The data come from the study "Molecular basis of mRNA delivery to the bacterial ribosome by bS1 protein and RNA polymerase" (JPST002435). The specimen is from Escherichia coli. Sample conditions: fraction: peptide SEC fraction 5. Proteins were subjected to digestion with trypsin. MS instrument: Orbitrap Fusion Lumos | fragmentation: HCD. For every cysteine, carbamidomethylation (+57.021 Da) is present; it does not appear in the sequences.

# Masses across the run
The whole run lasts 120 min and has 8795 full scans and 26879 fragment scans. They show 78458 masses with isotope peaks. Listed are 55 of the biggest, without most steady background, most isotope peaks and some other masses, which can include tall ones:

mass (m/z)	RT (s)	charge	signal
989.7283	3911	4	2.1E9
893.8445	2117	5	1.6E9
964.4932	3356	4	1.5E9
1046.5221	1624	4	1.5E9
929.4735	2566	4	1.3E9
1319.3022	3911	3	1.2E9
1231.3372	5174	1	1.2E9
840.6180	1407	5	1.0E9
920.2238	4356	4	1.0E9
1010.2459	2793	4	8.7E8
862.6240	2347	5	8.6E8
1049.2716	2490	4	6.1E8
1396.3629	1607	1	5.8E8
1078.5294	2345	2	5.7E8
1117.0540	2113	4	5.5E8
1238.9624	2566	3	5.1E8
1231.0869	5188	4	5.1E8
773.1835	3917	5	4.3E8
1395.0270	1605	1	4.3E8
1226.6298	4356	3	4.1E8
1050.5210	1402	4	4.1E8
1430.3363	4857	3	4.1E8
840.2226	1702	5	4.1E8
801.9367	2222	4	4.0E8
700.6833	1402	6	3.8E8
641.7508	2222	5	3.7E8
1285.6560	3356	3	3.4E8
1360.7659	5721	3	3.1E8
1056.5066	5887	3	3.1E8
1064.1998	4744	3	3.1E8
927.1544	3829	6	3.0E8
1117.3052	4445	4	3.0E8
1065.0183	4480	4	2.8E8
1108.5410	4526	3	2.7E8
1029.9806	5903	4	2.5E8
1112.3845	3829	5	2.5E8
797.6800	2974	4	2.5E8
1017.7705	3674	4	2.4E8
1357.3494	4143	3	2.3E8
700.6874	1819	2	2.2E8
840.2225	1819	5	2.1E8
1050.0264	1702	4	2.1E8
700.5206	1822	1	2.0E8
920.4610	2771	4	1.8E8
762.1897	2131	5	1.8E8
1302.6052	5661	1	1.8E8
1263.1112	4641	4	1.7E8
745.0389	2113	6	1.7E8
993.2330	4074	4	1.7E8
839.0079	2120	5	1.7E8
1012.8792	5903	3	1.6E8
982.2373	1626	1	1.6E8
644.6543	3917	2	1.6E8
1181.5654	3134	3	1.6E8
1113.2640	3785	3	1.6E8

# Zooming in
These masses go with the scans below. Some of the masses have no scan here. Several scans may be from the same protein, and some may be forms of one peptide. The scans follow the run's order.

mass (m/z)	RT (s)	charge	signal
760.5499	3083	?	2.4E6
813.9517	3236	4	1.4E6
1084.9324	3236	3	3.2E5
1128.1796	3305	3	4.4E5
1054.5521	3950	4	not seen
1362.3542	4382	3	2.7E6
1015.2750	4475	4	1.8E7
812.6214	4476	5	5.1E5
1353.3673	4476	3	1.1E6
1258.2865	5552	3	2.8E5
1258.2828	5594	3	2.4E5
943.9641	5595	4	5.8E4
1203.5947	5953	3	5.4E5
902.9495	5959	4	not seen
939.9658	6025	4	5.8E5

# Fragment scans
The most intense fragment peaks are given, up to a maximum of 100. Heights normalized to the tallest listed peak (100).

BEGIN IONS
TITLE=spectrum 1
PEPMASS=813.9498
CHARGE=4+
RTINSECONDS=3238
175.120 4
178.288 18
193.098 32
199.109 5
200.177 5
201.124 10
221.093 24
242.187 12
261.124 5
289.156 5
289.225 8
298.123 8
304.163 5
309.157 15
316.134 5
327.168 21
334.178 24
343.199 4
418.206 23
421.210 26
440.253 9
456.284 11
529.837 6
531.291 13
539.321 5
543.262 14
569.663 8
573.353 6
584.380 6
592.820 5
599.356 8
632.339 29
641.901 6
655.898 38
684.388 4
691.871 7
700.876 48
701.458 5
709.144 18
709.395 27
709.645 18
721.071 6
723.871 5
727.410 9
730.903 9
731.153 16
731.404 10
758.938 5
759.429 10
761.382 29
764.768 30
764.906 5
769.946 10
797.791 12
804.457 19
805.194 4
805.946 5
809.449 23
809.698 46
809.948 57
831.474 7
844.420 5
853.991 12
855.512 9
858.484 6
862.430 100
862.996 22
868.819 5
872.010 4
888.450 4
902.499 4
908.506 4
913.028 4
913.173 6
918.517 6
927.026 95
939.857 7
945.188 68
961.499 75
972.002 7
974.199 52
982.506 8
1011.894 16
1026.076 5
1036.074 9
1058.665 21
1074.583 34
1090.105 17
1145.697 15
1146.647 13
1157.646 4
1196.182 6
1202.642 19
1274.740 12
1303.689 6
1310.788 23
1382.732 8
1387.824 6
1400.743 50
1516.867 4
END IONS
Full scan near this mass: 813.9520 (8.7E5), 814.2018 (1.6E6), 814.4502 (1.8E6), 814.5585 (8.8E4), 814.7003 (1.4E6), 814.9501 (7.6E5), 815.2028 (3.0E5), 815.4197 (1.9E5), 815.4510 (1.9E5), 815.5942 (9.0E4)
Proposed sequence: KVDIKPFAIQGLPMSVQPTQLVTETLNER
Chance of being right: 99%
Peak labels: 175.12 y1; 199.11 int. PT; 200.18 a2; 201.12 int. VT; 242.19 int. IK; 298.12 int. PMS-H2O; 304.16 y2; 309.16 int. QPT-H2O; 316.13 int. PMS; 327.17 int. QPT; 343.20 b3; 418.21 y3; 440.25 int. PTQL; 456.28 b4; 531.29 y4; 539.32 int. PTQLV; 543.26 int. PMSVQ; 584.38 b5; 592.82 y10-H2O++; 599.36 b11++; 632.34 y5; 655.90 b12++; 684.39 b19+++; 691.87 y12-H2O++; 700.88 y12++; 761.38 y6; 764.77 b21+++; 764.91 y13++; 769.95 b14++; 797.79 b22+++; 804.46 b15-H2O++; 809.45 precursor-H2O++++; 809.70 precursor-NH3++++; 809.95 precursor-NH3++++ isotope; 831.47 b23+++; 844.42 y7-H2O; 853.99 b16-H2O++; 862.43 y7; 863.00 b16++; 918.52 b17-NH3++; 927.03 b17++; 961.50 y8; 972.00 y17++; 1026.08 b19++; 1074.58 y9; 1090.11 b20++; 1146.65 b21++; 1196.18 b22++; 1202.64 y10; 1303.69 y11; 1310.79 b12; 1382.73 y12-H2O; 1400.74 y12

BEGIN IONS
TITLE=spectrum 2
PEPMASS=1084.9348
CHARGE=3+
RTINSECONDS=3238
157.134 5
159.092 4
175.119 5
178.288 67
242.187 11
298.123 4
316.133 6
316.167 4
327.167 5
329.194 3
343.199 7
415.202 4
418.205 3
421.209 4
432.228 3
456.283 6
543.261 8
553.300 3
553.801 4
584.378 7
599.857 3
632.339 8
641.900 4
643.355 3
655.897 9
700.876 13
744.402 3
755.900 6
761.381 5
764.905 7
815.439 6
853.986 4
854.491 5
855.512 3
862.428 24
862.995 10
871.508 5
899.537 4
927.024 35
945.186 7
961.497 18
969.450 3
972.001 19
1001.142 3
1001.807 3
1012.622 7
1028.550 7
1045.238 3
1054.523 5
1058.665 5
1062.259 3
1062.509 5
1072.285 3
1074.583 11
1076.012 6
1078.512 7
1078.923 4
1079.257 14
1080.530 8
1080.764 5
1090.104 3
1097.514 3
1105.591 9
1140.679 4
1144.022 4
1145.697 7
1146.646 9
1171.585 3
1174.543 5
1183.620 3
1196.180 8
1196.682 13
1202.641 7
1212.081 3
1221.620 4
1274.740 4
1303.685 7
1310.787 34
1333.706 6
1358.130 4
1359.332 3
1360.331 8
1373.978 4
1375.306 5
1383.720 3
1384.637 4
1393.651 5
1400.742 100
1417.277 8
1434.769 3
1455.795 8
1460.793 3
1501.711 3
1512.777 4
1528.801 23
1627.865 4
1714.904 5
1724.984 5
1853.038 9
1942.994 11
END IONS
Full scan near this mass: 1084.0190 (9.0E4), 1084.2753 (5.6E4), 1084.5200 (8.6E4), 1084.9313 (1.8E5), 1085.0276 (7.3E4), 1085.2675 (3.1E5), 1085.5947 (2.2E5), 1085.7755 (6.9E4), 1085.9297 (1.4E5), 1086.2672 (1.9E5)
Same neutral mass as scan 1, at another charge and at about the same time. Recurring here: scan 1's y8, y9, y10, y11, y12, y12++, y13++ and y17++.
Proposed sequence: KVDIKPFAIQGLPMSVQPTQLVTETLNER
Chance of being right: 99%
Peak labels: 175.12 y1; 242.19 int. IK; 298.12 int. PMS-H2O; 316.13 int. PMS; 316.17 int. PFA; 327.17 int. QPT; 343.20 b3; 415.20 int. PMSV; 418.21 y3; 456.28 b4; 543.26 int. PMSVQ; 584.38 b5; 632.34 y5; 655.90 b12++; 700.88 y12++; 755.90 y13-H2O++; 761.38 y6; 764.91 y13++; 853.99 b16-H2O++; 854.49 b16-H2O++ isotope; 862.43 y7; 863.00 b16++; 899.54 b8; 927.02 b17++; 961.50 y8; 972.00 y17++; 1012.62 b9; 1028.55 y18++; 1074.58 y9; 1078.92 precursor-H2O+++; 1079.26 precursor-NH3+++; 1090.10 b20++; 1140.68 b10; 1146.65 b21++; 1196.18 b22++; 1196.68 b22++ isotope; 1202.64 y10; 1303.69 y11; 1310.79 b12; 1383.72 y12-NH3; 1400.74 y12; 1455.80 y26++; 1528.80 y13; 1627.87 y14; 1714.90 y15; 1724.98 b16; 1853.04 b17; 1942.99 y17

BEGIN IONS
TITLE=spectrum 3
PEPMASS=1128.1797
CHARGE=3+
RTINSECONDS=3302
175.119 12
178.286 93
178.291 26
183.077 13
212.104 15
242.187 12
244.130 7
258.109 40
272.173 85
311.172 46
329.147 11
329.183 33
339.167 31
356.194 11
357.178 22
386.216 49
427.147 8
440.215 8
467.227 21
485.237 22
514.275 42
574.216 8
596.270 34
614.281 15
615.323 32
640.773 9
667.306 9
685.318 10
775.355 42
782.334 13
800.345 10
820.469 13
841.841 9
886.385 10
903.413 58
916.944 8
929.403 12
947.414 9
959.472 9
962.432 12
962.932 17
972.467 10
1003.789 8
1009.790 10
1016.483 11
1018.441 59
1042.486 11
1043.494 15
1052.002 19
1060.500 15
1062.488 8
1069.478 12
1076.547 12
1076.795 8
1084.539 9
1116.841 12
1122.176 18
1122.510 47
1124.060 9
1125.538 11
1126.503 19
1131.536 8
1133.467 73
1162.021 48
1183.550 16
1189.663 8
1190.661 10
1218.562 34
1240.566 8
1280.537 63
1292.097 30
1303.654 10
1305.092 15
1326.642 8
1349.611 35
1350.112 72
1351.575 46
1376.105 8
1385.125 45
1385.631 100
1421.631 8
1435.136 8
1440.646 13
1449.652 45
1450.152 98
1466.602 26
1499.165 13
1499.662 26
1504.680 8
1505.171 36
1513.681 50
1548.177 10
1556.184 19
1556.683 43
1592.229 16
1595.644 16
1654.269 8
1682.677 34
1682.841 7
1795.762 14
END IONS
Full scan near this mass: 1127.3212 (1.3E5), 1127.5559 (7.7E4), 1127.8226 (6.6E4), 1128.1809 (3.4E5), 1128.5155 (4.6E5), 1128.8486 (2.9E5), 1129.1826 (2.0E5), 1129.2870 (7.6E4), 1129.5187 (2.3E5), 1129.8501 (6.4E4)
Proposed sequence: EAGVQEADFLANVDKLSEDAFDDQCTGANPR
Chance of being right: 99%
Peak labels: 175.12 y1; 183.08 b2-H2O; 212.10 int. NP; 242.19 int. KL; 244.13 int. DK; 258.11 b3; 272.17 y2; 329.15 int. QEA; 329.18 a4; 339.17 b4-H2O; 356.19 int. AGVQ; 357.18 b4; 386.22 y3; 467.23 b5-H2O; 485.24 b5; 514.28 y5; 596.27 b6-H2O; 614.28 b6; 615.32 y6; 640.77 y11++; 667.31 b7-H2O; 685.32 b7; 775.36 y7; 782.33 b8-H2O; 800.35 b8; 841.84 y15++; 886.39 y8-NH3; 903.41 y8; 929.40 b9-H2O; 947.41 b9; 962.43 y17++; 962.93 y17++ isotope; 1016.48 b19++; 1018.44 y9; 1042.49 b10-H2O; 1043.49 b20-NH3++; 1052.00 b20++; 1060.50 b10; 1069.48 y19++; 1122.18 precursor-H2O+++; 1122.51 precursor-NH3+++; 1125.54 b21++; 1126.50 y20++; 1131.54 b11; 1133.47 y10; 1162.02 y21++; 1218.56 y22++; 1240.57 b23++; 1280.54 y11; 1292.10 y23++; 1326.64 b13-H2O; 1349.61 y24++; 1350.11 y24++ isotope; 1351.58 y12; 1376.11 b25-NH3++; 1385.13 y25++; 1385.63 y25++ isotope; 1435.14 b26++; 1440.65 y26-H2O++; 1449.65 y26++; 1450.15 y26++ isotope; 1466.60 y13; 1499.17 b28++; 1499.66 b28++ isotope; 1504.68 y27-H2O++; 1505.17 y27-NH3++; 1513.68 y27++; 1556.18 b29++; 1556.68 b29++ isotope; 1595.64 y14; 1682.68 y15; 1682.84 b16-H2O; 1795.76 y16

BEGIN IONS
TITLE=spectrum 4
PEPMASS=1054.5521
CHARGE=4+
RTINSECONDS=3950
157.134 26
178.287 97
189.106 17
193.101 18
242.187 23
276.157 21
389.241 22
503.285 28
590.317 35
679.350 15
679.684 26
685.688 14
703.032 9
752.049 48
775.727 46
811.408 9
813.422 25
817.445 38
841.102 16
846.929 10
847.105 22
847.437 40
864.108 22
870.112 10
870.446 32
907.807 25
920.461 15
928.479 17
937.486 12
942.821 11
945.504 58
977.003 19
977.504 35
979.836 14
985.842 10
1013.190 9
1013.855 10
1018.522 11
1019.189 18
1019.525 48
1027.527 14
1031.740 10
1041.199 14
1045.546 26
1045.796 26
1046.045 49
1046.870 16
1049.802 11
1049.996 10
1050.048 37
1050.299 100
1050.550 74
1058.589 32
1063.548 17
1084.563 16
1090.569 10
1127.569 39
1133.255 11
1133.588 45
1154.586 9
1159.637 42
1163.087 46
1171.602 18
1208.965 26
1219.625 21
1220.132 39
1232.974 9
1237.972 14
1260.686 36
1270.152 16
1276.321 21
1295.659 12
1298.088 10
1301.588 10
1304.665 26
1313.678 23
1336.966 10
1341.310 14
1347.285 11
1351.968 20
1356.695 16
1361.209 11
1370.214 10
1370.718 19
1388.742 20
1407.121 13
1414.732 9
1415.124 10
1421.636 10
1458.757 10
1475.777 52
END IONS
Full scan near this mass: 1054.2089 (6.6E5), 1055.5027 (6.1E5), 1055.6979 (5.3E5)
Proposed sequence: RLSACHNVLFTGHQAFLTAEALTSISQTTLQNLSNLEK at M+1
Chance of being right: 98%
Peak labels: 276.16 y2; 389.24 y3; 503.29 y4; 590.32 y5; 752.05 b20+++; 775.73 b21+++; 811.41 b14++; 813.42 b22+++; 817.45 y7; 846.93 b15++; 847.11 b23+++; 847.44 b23+++ isotope; 920.46 b16++; 928.48 y8-NH3; 942.82 b26+++; 945.50 y8; 977.00 b17++; 977.50 b17++ isotope; 1018.52 b18-H2O++; 1019.19 b28+++; 1019.53 b28+++ isotope; 1027.53 b18++; 1049.80 precursor-H2O++++; 1050.05 precursor-NH3++++; 1050.30 precursor-NH3++++ isotope; 1050.55 precursor-NH3++++ 2nd isotope; 1058.59 y9; 1090.57 b30+++; 1127.57 b20++; 1133.26 b31+++; 1133.59 b31+++ isotope; 1159.64 y10; 1163.09 b21++; 1208.97 b33+++; 1219.63 b22++; 1220.13 b22++ isotope; 1237.97 b34+++; 1260.69 y11; 1270.15 b23++; 1304.67 b24-H2O++; 1313.68 b24++; 1356.70 b12; 1370.21 b25++; 1370.72 b25++ isotope; 1388.74 y12; 1458.76 y13-NH3; 1475.78 y13

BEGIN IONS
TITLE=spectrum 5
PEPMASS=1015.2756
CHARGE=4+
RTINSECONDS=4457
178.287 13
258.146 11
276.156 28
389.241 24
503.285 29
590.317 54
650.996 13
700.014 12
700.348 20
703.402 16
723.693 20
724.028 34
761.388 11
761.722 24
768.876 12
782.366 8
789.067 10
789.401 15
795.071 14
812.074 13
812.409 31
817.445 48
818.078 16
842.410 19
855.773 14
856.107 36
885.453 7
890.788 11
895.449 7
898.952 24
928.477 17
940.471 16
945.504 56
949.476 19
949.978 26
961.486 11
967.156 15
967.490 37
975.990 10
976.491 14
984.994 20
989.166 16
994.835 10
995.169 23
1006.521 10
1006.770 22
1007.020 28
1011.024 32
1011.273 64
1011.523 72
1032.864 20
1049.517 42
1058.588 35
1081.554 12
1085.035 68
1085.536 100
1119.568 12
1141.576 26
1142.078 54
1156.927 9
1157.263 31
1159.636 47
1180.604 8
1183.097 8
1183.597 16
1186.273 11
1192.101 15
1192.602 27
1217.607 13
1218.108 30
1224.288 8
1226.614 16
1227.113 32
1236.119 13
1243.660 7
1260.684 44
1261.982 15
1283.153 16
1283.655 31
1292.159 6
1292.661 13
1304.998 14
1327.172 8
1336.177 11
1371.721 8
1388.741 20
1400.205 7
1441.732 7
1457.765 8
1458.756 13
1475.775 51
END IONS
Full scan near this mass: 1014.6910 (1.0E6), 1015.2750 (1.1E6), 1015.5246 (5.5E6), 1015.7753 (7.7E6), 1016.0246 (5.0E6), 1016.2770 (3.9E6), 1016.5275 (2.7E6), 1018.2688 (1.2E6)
Proposed sequence: LSACHNVLFTGHQAFLTAEALTSISQTTLQNLSNLEK
Chance of being right: 99%
Peak labels: 258.15 y2-H2O; 276.16 y2; 389.24 y3; 503.29 y4; 590.32 y5; 700.01 b19+++; 700.35 b19+++ isotope; 703.40 y6; 723.69 b20+++; 724.03 b20+++ isotope; 761.39 b21+++; 761.72 b21+++ isotope; 768.88 b14++; 782.37 b7; 795.07 b22+++; 817.45 y7; 842.41 b15++; 890.79 b25+++; 895.45 b8; 898.95 b16++; 928.48 y8-NH3; 940.47 b17-H2O++; 945.50 y8; 949.48 b17++; 949.98 b17++ isotope; 967.16 b27+++; 967.49 b27+++ isotope; 975.99 b18-H2O++; 976.49 b18-H2O++ isotope; 984.99 b18++; 1011.02 precursor-NH3++++; 1011.27 precursor-NH3++++ isotope; 1011.52 precursor-NH3++++ 2nd isotope; 1049.52 b19++; 1058.59 y9; 1085.04 b20++; 1085.54 b20++ isotope; 1141.58 b21++; 1142.08 b21++ isotope; 1156.93 b32+++; 1157.26 b32+++ isotope; 1159.64 y10; 1183.10 b22-H2O++; 1183.60 b22-NH3++; 1192.10 b22++; 1192.60 b22++ isotope; 1226.61 b23-H2O++; 1227.11 b23-NH3++; 1243.66 y11-NH3; 1260.68 y11; 1283.15 b24-H2O++; 1283.66 b24-NH3++; 1292.16 b24++; 1292.66 b24++ isotope; 1327.17 b25-NH3++; 1371.72 y12-NH3; 1388.74 y12; 1457.77 y13-H2O; 1458.76 y13-NH3; 1475.78 y13

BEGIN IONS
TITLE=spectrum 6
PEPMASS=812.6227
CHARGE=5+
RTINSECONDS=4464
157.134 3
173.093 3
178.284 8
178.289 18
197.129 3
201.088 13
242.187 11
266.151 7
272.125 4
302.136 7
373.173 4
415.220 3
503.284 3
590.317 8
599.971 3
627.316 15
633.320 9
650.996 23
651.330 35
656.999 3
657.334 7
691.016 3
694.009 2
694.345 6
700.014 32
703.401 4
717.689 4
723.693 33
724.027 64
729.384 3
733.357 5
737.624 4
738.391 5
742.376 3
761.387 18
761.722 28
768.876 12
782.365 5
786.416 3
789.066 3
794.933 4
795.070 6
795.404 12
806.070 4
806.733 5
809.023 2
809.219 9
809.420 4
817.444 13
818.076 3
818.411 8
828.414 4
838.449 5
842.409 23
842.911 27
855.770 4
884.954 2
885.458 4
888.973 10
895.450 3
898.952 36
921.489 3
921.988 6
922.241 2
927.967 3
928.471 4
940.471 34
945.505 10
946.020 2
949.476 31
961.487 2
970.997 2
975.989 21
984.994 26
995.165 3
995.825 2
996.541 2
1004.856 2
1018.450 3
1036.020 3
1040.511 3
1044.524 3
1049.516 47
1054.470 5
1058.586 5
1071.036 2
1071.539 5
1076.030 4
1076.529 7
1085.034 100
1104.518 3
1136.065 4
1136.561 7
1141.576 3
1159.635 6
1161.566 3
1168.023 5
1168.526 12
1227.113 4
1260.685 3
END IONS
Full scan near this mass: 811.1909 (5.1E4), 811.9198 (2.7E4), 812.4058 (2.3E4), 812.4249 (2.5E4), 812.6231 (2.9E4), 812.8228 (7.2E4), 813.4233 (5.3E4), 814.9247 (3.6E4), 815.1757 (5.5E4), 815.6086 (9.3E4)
Proposed sequence: LSACHNVLFTGHQAFLTAEALTSISQTTLQNLSNLEK at M+1
Chance of being right: 99%
Peak labels: 173.09 int. TA; 201.09 int. AE; 272.13 int. AEA; 302.14 int. TAE; 373.17 int. TAEA; 415.22 int. LTAE; 503.28 y4; 590.32 y5; 633.32 b17+++; 657.00 b18+++; 657.33 b18+++ isotope; 700.01 b19+++; 703.40 y6; 723.69 b20+++; 724.03 b20+++ isotope; 729.38 y13-H2O++; 733.36 b13++; 738.39 y13++; 761.39 b21+++; 761.72 b21+++ isotope; 768.88 b14++; 782.37 b7; 786.42 y14-NH3++; 794.93 y14++; 795.07 b22+++; 795.40 b22+++ isotope; 809.02 precursor-NH3^5; 809.22 precursor-NH3^5 isotope; 809.42 precursor-NH3^5 2nd isotope; 817.44 y7; 838.45 y15++; 842.41 b15++; 842.91 b15++ isotope; 888.97 y16++; 895.45 b8; 898.95 b16++; 928.47 y8-NH3; 940.47 b17-H2O++; 945.51 y8; 949.48 b17++; 975.99 b18-H2O++; 984.99 b18++; 1040.51 b19-H2O++; 1049.52 b19++; 1058.59 y9; 1076.03 b20-H2O++; 1076.53 b20-NH3++; 1085.03 b20++; 1141.58 b21++; 1159.64 y10; 1227.11 b23-NH3++; 1260.69 y11

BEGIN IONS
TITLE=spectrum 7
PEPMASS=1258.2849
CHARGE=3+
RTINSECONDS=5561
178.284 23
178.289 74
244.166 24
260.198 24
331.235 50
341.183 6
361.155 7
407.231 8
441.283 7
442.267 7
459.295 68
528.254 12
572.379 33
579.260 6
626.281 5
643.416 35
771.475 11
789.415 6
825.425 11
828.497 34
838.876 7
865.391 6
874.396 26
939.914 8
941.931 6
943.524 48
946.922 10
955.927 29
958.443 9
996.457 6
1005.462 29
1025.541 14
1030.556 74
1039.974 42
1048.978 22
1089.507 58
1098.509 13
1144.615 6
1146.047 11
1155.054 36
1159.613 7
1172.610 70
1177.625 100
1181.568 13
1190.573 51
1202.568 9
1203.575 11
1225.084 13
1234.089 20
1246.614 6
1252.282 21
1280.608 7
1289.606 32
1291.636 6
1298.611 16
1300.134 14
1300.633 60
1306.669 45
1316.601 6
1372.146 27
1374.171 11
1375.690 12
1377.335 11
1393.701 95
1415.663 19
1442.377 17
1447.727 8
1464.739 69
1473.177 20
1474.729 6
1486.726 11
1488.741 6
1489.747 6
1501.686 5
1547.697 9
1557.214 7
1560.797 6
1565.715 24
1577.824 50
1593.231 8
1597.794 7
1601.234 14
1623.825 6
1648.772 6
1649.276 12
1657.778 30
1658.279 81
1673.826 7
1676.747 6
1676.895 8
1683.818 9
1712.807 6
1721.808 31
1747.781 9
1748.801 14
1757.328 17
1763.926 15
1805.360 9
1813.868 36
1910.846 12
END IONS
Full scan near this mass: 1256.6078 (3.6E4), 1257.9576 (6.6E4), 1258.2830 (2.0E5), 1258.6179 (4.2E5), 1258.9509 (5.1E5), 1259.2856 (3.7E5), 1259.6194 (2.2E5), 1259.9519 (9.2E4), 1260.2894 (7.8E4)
Proposed sequence: SLCAFGGLDAVTHAM[Oxidation]EAYVSVLASEFSDGQALQALK
Chance of being right: 99%
Peak labels: 260.20 y2; 331.24 y3; 361.16 b3; 441.28 y4-H2O; 442.27 y4-NH3; 459.30 y4; 572.38 y5; 579.26 b5; 643.42 y6; 771.48 y7; 789.42 y15++; 828.50 y8; 838.88 b16++; 865.39 b17-H2O++; 874.40 b17++; 943.52 y9; 946.92 b18-H2O++; 955.93 b18++; 996.46 b19-H2O++; 1005.46 b19++; 1030.56 y10; 1039.97 b20-H2O++; 1048.98 b20++; 1089.51 b21-H2O++; 1098.51 b21++; 1146.05 b22-H2O++; 1155.05 b22++; 1159.61 y11-H2O; 1177.63 y11; 1181.57 b23-H2O++; 1190.57 b23++; 1225.08 b24-H2O++; 1234.09 b24++; 1252.28 precursor-H2O+++; 1289.61 b25-H2O++; 1298.61 b25++; 1306.67 y12; 1372.15 b26++; 1375.69 y13-H2O; 1393.70 y13; 1415.66 b27++; 1464.74 y14; 1473.18 b28++; 1501.69 b29++; 1547.70 b15; 1557.21 b30-NH3++; 1560.80 y15-NH3; 1565.72 b30++; 1577.82 y15; 1597.79 y31++; 1601.23 b31++; 1648.77 b32-H2O++; 1649.28 b32-NH3++; 1657.78 b32++; 1658.28 b32++ isotope; 1676.75 b16; 1676.90 y16; 1712.81 b33-H2O++; 1721.81 b33++; 1747.78 b17; 1748.80 b34-NH3++; 1757.33 b34++; 1763.93 y17; 1805.36 b35-NH3++; 1813.87 b35++; 1910.85 b18

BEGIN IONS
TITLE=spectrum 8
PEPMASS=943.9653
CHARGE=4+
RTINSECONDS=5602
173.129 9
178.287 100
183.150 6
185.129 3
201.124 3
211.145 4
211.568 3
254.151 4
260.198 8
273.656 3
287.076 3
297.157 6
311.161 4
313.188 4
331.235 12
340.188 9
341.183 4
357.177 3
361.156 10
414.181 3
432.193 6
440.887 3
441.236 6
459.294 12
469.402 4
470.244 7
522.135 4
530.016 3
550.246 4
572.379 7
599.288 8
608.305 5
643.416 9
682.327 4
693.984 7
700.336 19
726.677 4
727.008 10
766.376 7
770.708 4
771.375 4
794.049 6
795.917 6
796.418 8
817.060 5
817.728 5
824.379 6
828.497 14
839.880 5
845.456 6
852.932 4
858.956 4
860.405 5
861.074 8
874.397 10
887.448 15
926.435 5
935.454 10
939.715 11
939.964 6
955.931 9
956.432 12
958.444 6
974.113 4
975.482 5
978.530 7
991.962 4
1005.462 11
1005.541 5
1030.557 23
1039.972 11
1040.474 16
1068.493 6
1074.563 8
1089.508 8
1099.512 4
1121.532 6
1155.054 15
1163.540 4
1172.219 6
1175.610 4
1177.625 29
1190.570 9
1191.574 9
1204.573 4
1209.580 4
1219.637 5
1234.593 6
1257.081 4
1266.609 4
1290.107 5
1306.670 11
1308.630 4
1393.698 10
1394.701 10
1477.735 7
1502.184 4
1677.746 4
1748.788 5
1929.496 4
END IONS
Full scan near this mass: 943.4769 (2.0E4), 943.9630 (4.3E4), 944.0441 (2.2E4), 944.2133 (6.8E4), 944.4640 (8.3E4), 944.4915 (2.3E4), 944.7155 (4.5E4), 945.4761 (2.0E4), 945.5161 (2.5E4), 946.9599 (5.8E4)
The same neutral mass as scan 7, in a different charge state. The peaks in common include that scan's y4, y5, y6, y8, y10, y11, y12 and y13.
Proposed sequence: SLCAFGGLDAVTHAM[Oxidation]EAYVSVLASEFSDGQALQALK
Chance of being right: 90%
Peak labels: 173.13 a2; 201.12 b2; 260.20 y2; 313.19 int. QAL; 331.24 y3; 357.18 int. GLDA; 361.16 b3; 414.18 b4-H2O; 432.19 b4; 459.29 y4; 572.38 y5; 643.42 y6; 828.50 y8; 874.40 b17++; 939.72 precursor-NH3++++; 939.96 precursor-NH3++++ isotope; 955.93 b18++; 956.43 b18++ isotope; 1005.46 b19++; 1030.56 y10; 1039.97 b20-H2O++; 1040.47 b20-H2O++ isotope; 1089.51 b21-H2O++; 1155.05 b22++; 1177.63 y11; 1190.57 b23++; 1191.57 y34+++; 1306.67 y12; 1393.70 y13; 1394.70 y13 isotope

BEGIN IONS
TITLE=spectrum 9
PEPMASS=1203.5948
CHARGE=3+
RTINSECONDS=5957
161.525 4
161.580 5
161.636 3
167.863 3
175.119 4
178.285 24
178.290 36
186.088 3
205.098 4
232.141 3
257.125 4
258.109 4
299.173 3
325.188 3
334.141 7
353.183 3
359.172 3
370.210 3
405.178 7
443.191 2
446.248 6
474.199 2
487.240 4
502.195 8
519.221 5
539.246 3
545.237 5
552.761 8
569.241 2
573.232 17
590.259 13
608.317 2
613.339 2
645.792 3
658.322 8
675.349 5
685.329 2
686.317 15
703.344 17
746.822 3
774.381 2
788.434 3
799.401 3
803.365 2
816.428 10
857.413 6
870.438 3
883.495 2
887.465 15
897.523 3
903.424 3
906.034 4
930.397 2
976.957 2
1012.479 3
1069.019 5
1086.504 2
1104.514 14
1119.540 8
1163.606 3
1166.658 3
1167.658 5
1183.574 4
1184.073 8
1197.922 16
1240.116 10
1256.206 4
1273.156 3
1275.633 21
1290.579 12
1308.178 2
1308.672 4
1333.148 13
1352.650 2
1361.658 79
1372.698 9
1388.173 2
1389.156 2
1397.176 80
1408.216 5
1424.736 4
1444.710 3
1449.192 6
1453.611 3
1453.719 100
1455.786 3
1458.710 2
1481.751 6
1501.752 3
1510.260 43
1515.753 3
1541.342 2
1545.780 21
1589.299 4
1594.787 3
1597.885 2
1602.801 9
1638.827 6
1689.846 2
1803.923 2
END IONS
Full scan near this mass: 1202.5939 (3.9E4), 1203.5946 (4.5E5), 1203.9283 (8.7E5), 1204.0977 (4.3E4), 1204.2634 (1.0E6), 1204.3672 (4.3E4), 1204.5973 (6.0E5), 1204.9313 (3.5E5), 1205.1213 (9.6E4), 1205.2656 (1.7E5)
Proposed sequence: FGEANAILAGDALQTLAFSILSDADMPEVSDRDR
Chance of being right: 99%
Peak labels: 175.12 y1; 186.09 int. AN; 205.10 b2; 257.13 int. ANA; 258.11 int. GEA; 299.17 int. NAI; 334.14 b3; 359.17 int. SDR; 370.21 int. ANAI; 405.18 b4; 446.25 y3; 474.20 int. SDRD; 487.24 y8++; 502.20 b5-NH3; 519.22 b5; 552.76 y9++; 573.23 b6-NH3; 590.26 b6; 645.79 y11++; 675.35 a7; 685.33 b7-H2O; 686.32 b7-NH3; 703.34 b7; 746.82 y13++; 788.43 a8; 799.40 b8-NH3; 803.37 y14++; 816.43 b8; 870.44 b9-NH3; 887.47 b9; 903.42 y16++; 976.96 y17++; 1012.48 y18++; 1069.02 y19++; 1086.50 y9-H2O; 1104.51 y9; 1119.54 y20++; 1183.57 y21++; 1184.07 y21++ isotope; 1197.92 precursor-NH3+++; 1240.12 y22++; 1275.63 y23++; 1290.58 y11; 1333.15 y24++; 1352.65 y25-H2O++; 1361.66 y25++; 1388.17 y26-H2O++; 1397.18 y26++; 1444.71 y27-H2O++; 1453.72 y27++; 1501.75 y28-NH3++; 1510.26 y28++; 1545.78 y29++; 1602.80 y30++; 1803.92 b18

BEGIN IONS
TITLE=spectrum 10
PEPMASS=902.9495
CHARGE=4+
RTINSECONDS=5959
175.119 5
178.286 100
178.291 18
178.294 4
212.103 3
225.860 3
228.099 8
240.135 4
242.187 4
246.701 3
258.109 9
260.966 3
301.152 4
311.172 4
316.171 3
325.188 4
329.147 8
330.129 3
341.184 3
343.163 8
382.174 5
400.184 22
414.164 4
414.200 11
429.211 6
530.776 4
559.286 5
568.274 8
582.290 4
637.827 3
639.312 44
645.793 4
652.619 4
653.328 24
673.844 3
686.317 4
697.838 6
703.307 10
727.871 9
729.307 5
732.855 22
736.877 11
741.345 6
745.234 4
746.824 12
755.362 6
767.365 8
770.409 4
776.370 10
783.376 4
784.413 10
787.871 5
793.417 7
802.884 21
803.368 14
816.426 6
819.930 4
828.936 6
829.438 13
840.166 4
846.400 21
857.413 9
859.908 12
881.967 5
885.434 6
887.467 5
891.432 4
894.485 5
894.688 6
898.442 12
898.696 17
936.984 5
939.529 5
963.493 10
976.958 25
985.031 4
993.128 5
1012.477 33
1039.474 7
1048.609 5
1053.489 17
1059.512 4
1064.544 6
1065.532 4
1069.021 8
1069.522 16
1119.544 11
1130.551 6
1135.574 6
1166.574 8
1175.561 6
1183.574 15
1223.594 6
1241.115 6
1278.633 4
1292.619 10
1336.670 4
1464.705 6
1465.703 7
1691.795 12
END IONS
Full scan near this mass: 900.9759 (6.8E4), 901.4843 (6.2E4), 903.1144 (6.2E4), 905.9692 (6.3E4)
The same neutral mass as scan 9, at another charge and at about the same time. Shared peaks include scan 9's y11++, y13++, y14++, y17++, y18++, y19++, y20++ and y21++.
Proposed sequence: FGEANAILAGDALQTLAFSILSDADMPEVSDRDR
Chance of being right: 90%
Peak labels: 175.12 y1; 258.11 int. GEA; 645.79 y11++; 686.32 b7-NH3; 703.31 y12++; 746.82 y13++; 803.37 y14++; 816.43 b8; 859.91 y15++; 887.47 b9; 898.44 precursor-H2O++++; 898.70 precursor-NH3++++; 976.96 y17++; 1012.48 y18++; 1059.51 b11; 1069.02 y19++; 1069.52 y19++ isotope; 1119.54 y20++; 1130.55 b12; 1135.57 y32+++; 1183.57 y21++

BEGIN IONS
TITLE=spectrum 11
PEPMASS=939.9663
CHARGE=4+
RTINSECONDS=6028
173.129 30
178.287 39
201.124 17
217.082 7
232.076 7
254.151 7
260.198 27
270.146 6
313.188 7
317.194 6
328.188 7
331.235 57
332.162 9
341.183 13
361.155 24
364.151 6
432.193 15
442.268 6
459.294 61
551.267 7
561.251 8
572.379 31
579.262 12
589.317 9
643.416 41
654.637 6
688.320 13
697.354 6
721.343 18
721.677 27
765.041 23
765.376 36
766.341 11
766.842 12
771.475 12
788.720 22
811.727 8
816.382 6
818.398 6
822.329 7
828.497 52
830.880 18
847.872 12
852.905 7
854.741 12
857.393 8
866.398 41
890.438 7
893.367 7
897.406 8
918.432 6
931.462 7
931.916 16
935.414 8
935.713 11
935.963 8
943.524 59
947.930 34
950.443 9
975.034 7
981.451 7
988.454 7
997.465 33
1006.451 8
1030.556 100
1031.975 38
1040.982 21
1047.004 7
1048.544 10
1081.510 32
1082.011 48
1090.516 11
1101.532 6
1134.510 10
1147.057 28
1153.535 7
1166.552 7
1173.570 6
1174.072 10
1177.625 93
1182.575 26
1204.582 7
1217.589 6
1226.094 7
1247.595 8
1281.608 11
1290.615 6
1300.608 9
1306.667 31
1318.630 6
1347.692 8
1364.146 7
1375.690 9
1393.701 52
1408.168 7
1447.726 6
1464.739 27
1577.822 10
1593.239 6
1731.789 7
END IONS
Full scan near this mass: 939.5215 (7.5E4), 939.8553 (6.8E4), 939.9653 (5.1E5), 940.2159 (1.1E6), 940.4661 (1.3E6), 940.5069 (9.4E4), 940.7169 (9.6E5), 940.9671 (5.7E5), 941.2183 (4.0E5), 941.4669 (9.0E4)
Relative to scan 8, this peptide measures about 16.00 Da lighter. Recurring here: that scan's y4, y5, y6, y8, y10, y11, y12 and y13. Shifted by that mass, divided by the ion's charge: scan 8's b17++ to 866.40, b18++ to 947.93, b19++ to 997.47, b22++ to 1147.06, b23++ to 1182.58.
Proposed sequence: SLCAFGGLDAVTHAMEAYVSVLASEFSDGQALQALK
Chance of being right: 99%
Peak labels: 173.13 a2; 201.12 b2; 217.08 int. SE; 232.08 int. CA; 260.20 y2; 313.19 int. QAL; 331.24 y3; 361.16 b3; 364.15 int. EAY; 432.19 b4; 442.27 y4-NH3; 459.29 y4; 551.27 a5; 561.25 b5-H2O; 572.38 y5; 579.26 b5; 589.32 y11++; 643.42 y6; 697.35 y13++; 771.48 y7; 828.50 y8; 830.88 b16++; 857.39 b17-H2O++; 866.40 b17++; 935.71 precursor-NH3++++; 935.96 precursor-NH3++++ isotope; 943.52 y9; 947.93 b18++; 988.45 b19-H2O++; 997.47 b19++; 1030.56 y10; 1031.98 b20-H2O++; 1040.98 b20++; 1081.51 b21-H2O++; 1082.01 b21-H2O++ isotope; 1090.52 b21++; 1147.06 b22++; 1173.57 b23-H2O++; 1174.07 b23-H2O++ isotope; 1177.63 y11; 1182.58 b23++; 1226.09 b24++; 1281.61 b25-H2O++; 1290.62 b25++; 1306.67 y12; 1364.15 b26++; 1375.69 y13-H2O; 1393.70 y13; 1464.74 y14; 1577.82 y15; 1593.24 b31++; 1731.79 b17

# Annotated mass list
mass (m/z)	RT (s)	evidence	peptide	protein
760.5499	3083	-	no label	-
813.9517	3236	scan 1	KVDIKPFAIQGLPMSVQPTQLVTETLNER	mukB
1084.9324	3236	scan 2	KVDIKPFAIQGLPMSVQPTQLVTETLNER	mukB
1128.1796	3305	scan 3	EAGVQEADFLANVDKLSEDAFDDQCTGANPR	adhE
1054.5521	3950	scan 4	RLSACHNVLFTGHQAFLTAEALTSISQTTLQNLSNLEK at M+1	ldhA
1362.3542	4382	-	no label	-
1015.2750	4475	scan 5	LSACHNVLFTGHQAFLTAEALTSISQTTLQNLSNLEK	ldhA
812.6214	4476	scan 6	LSACHNVLFTGHQAFLTAEALTSISQTTLQNLSNLEK at M+1	ldhA
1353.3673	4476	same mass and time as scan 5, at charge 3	LSACHNVLFTGHQAFLTAEALTSISQTTLQNLSNLEK	ldhA
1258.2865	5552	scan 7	SLCAFGGLDAVTHAM[Oxidation]EAYVSVLASEFSDGQALQALK	adhE
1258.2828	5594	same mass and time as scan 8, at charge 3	SLCAFGGLDAVTHAM[Oxidation]EAYVSVLASEFSDGQALQALK	adhE
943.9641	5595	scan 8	SLCAFGGLDAVTHAM[Oxidation]EAYVSVLASEFSDGQALQALK	adhE
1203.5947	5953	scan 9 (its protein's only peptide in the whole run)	FGEANAILAGDALQTLAFSILSDADMPEVSDRDR	ispA (rests on one peptide)
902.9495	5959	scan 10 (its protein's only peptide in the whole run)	FGEANAILAGDALQTLAFSILSDADMPEVSDRDR	ispA (rests on one peptide)
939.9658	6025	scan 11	SLCAFGGLDAVTHAMEAYVSVLASEFSDGQALQALK	adhE

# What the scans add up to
- Scans 3, 7, 8 and 11: 2 peptides of Bifunctional aldehyde-alcohol dehydrogenase AdhE (adhE, P0A9Q8). These scans cover residues 645-680 and 817-847 of its 891 residues.
- Scans 4, 5 and 6: 2 peptides of D-lactate dehydrogenase (ldhA, P52643). These scans cover residues 283-320 of its 329 residues.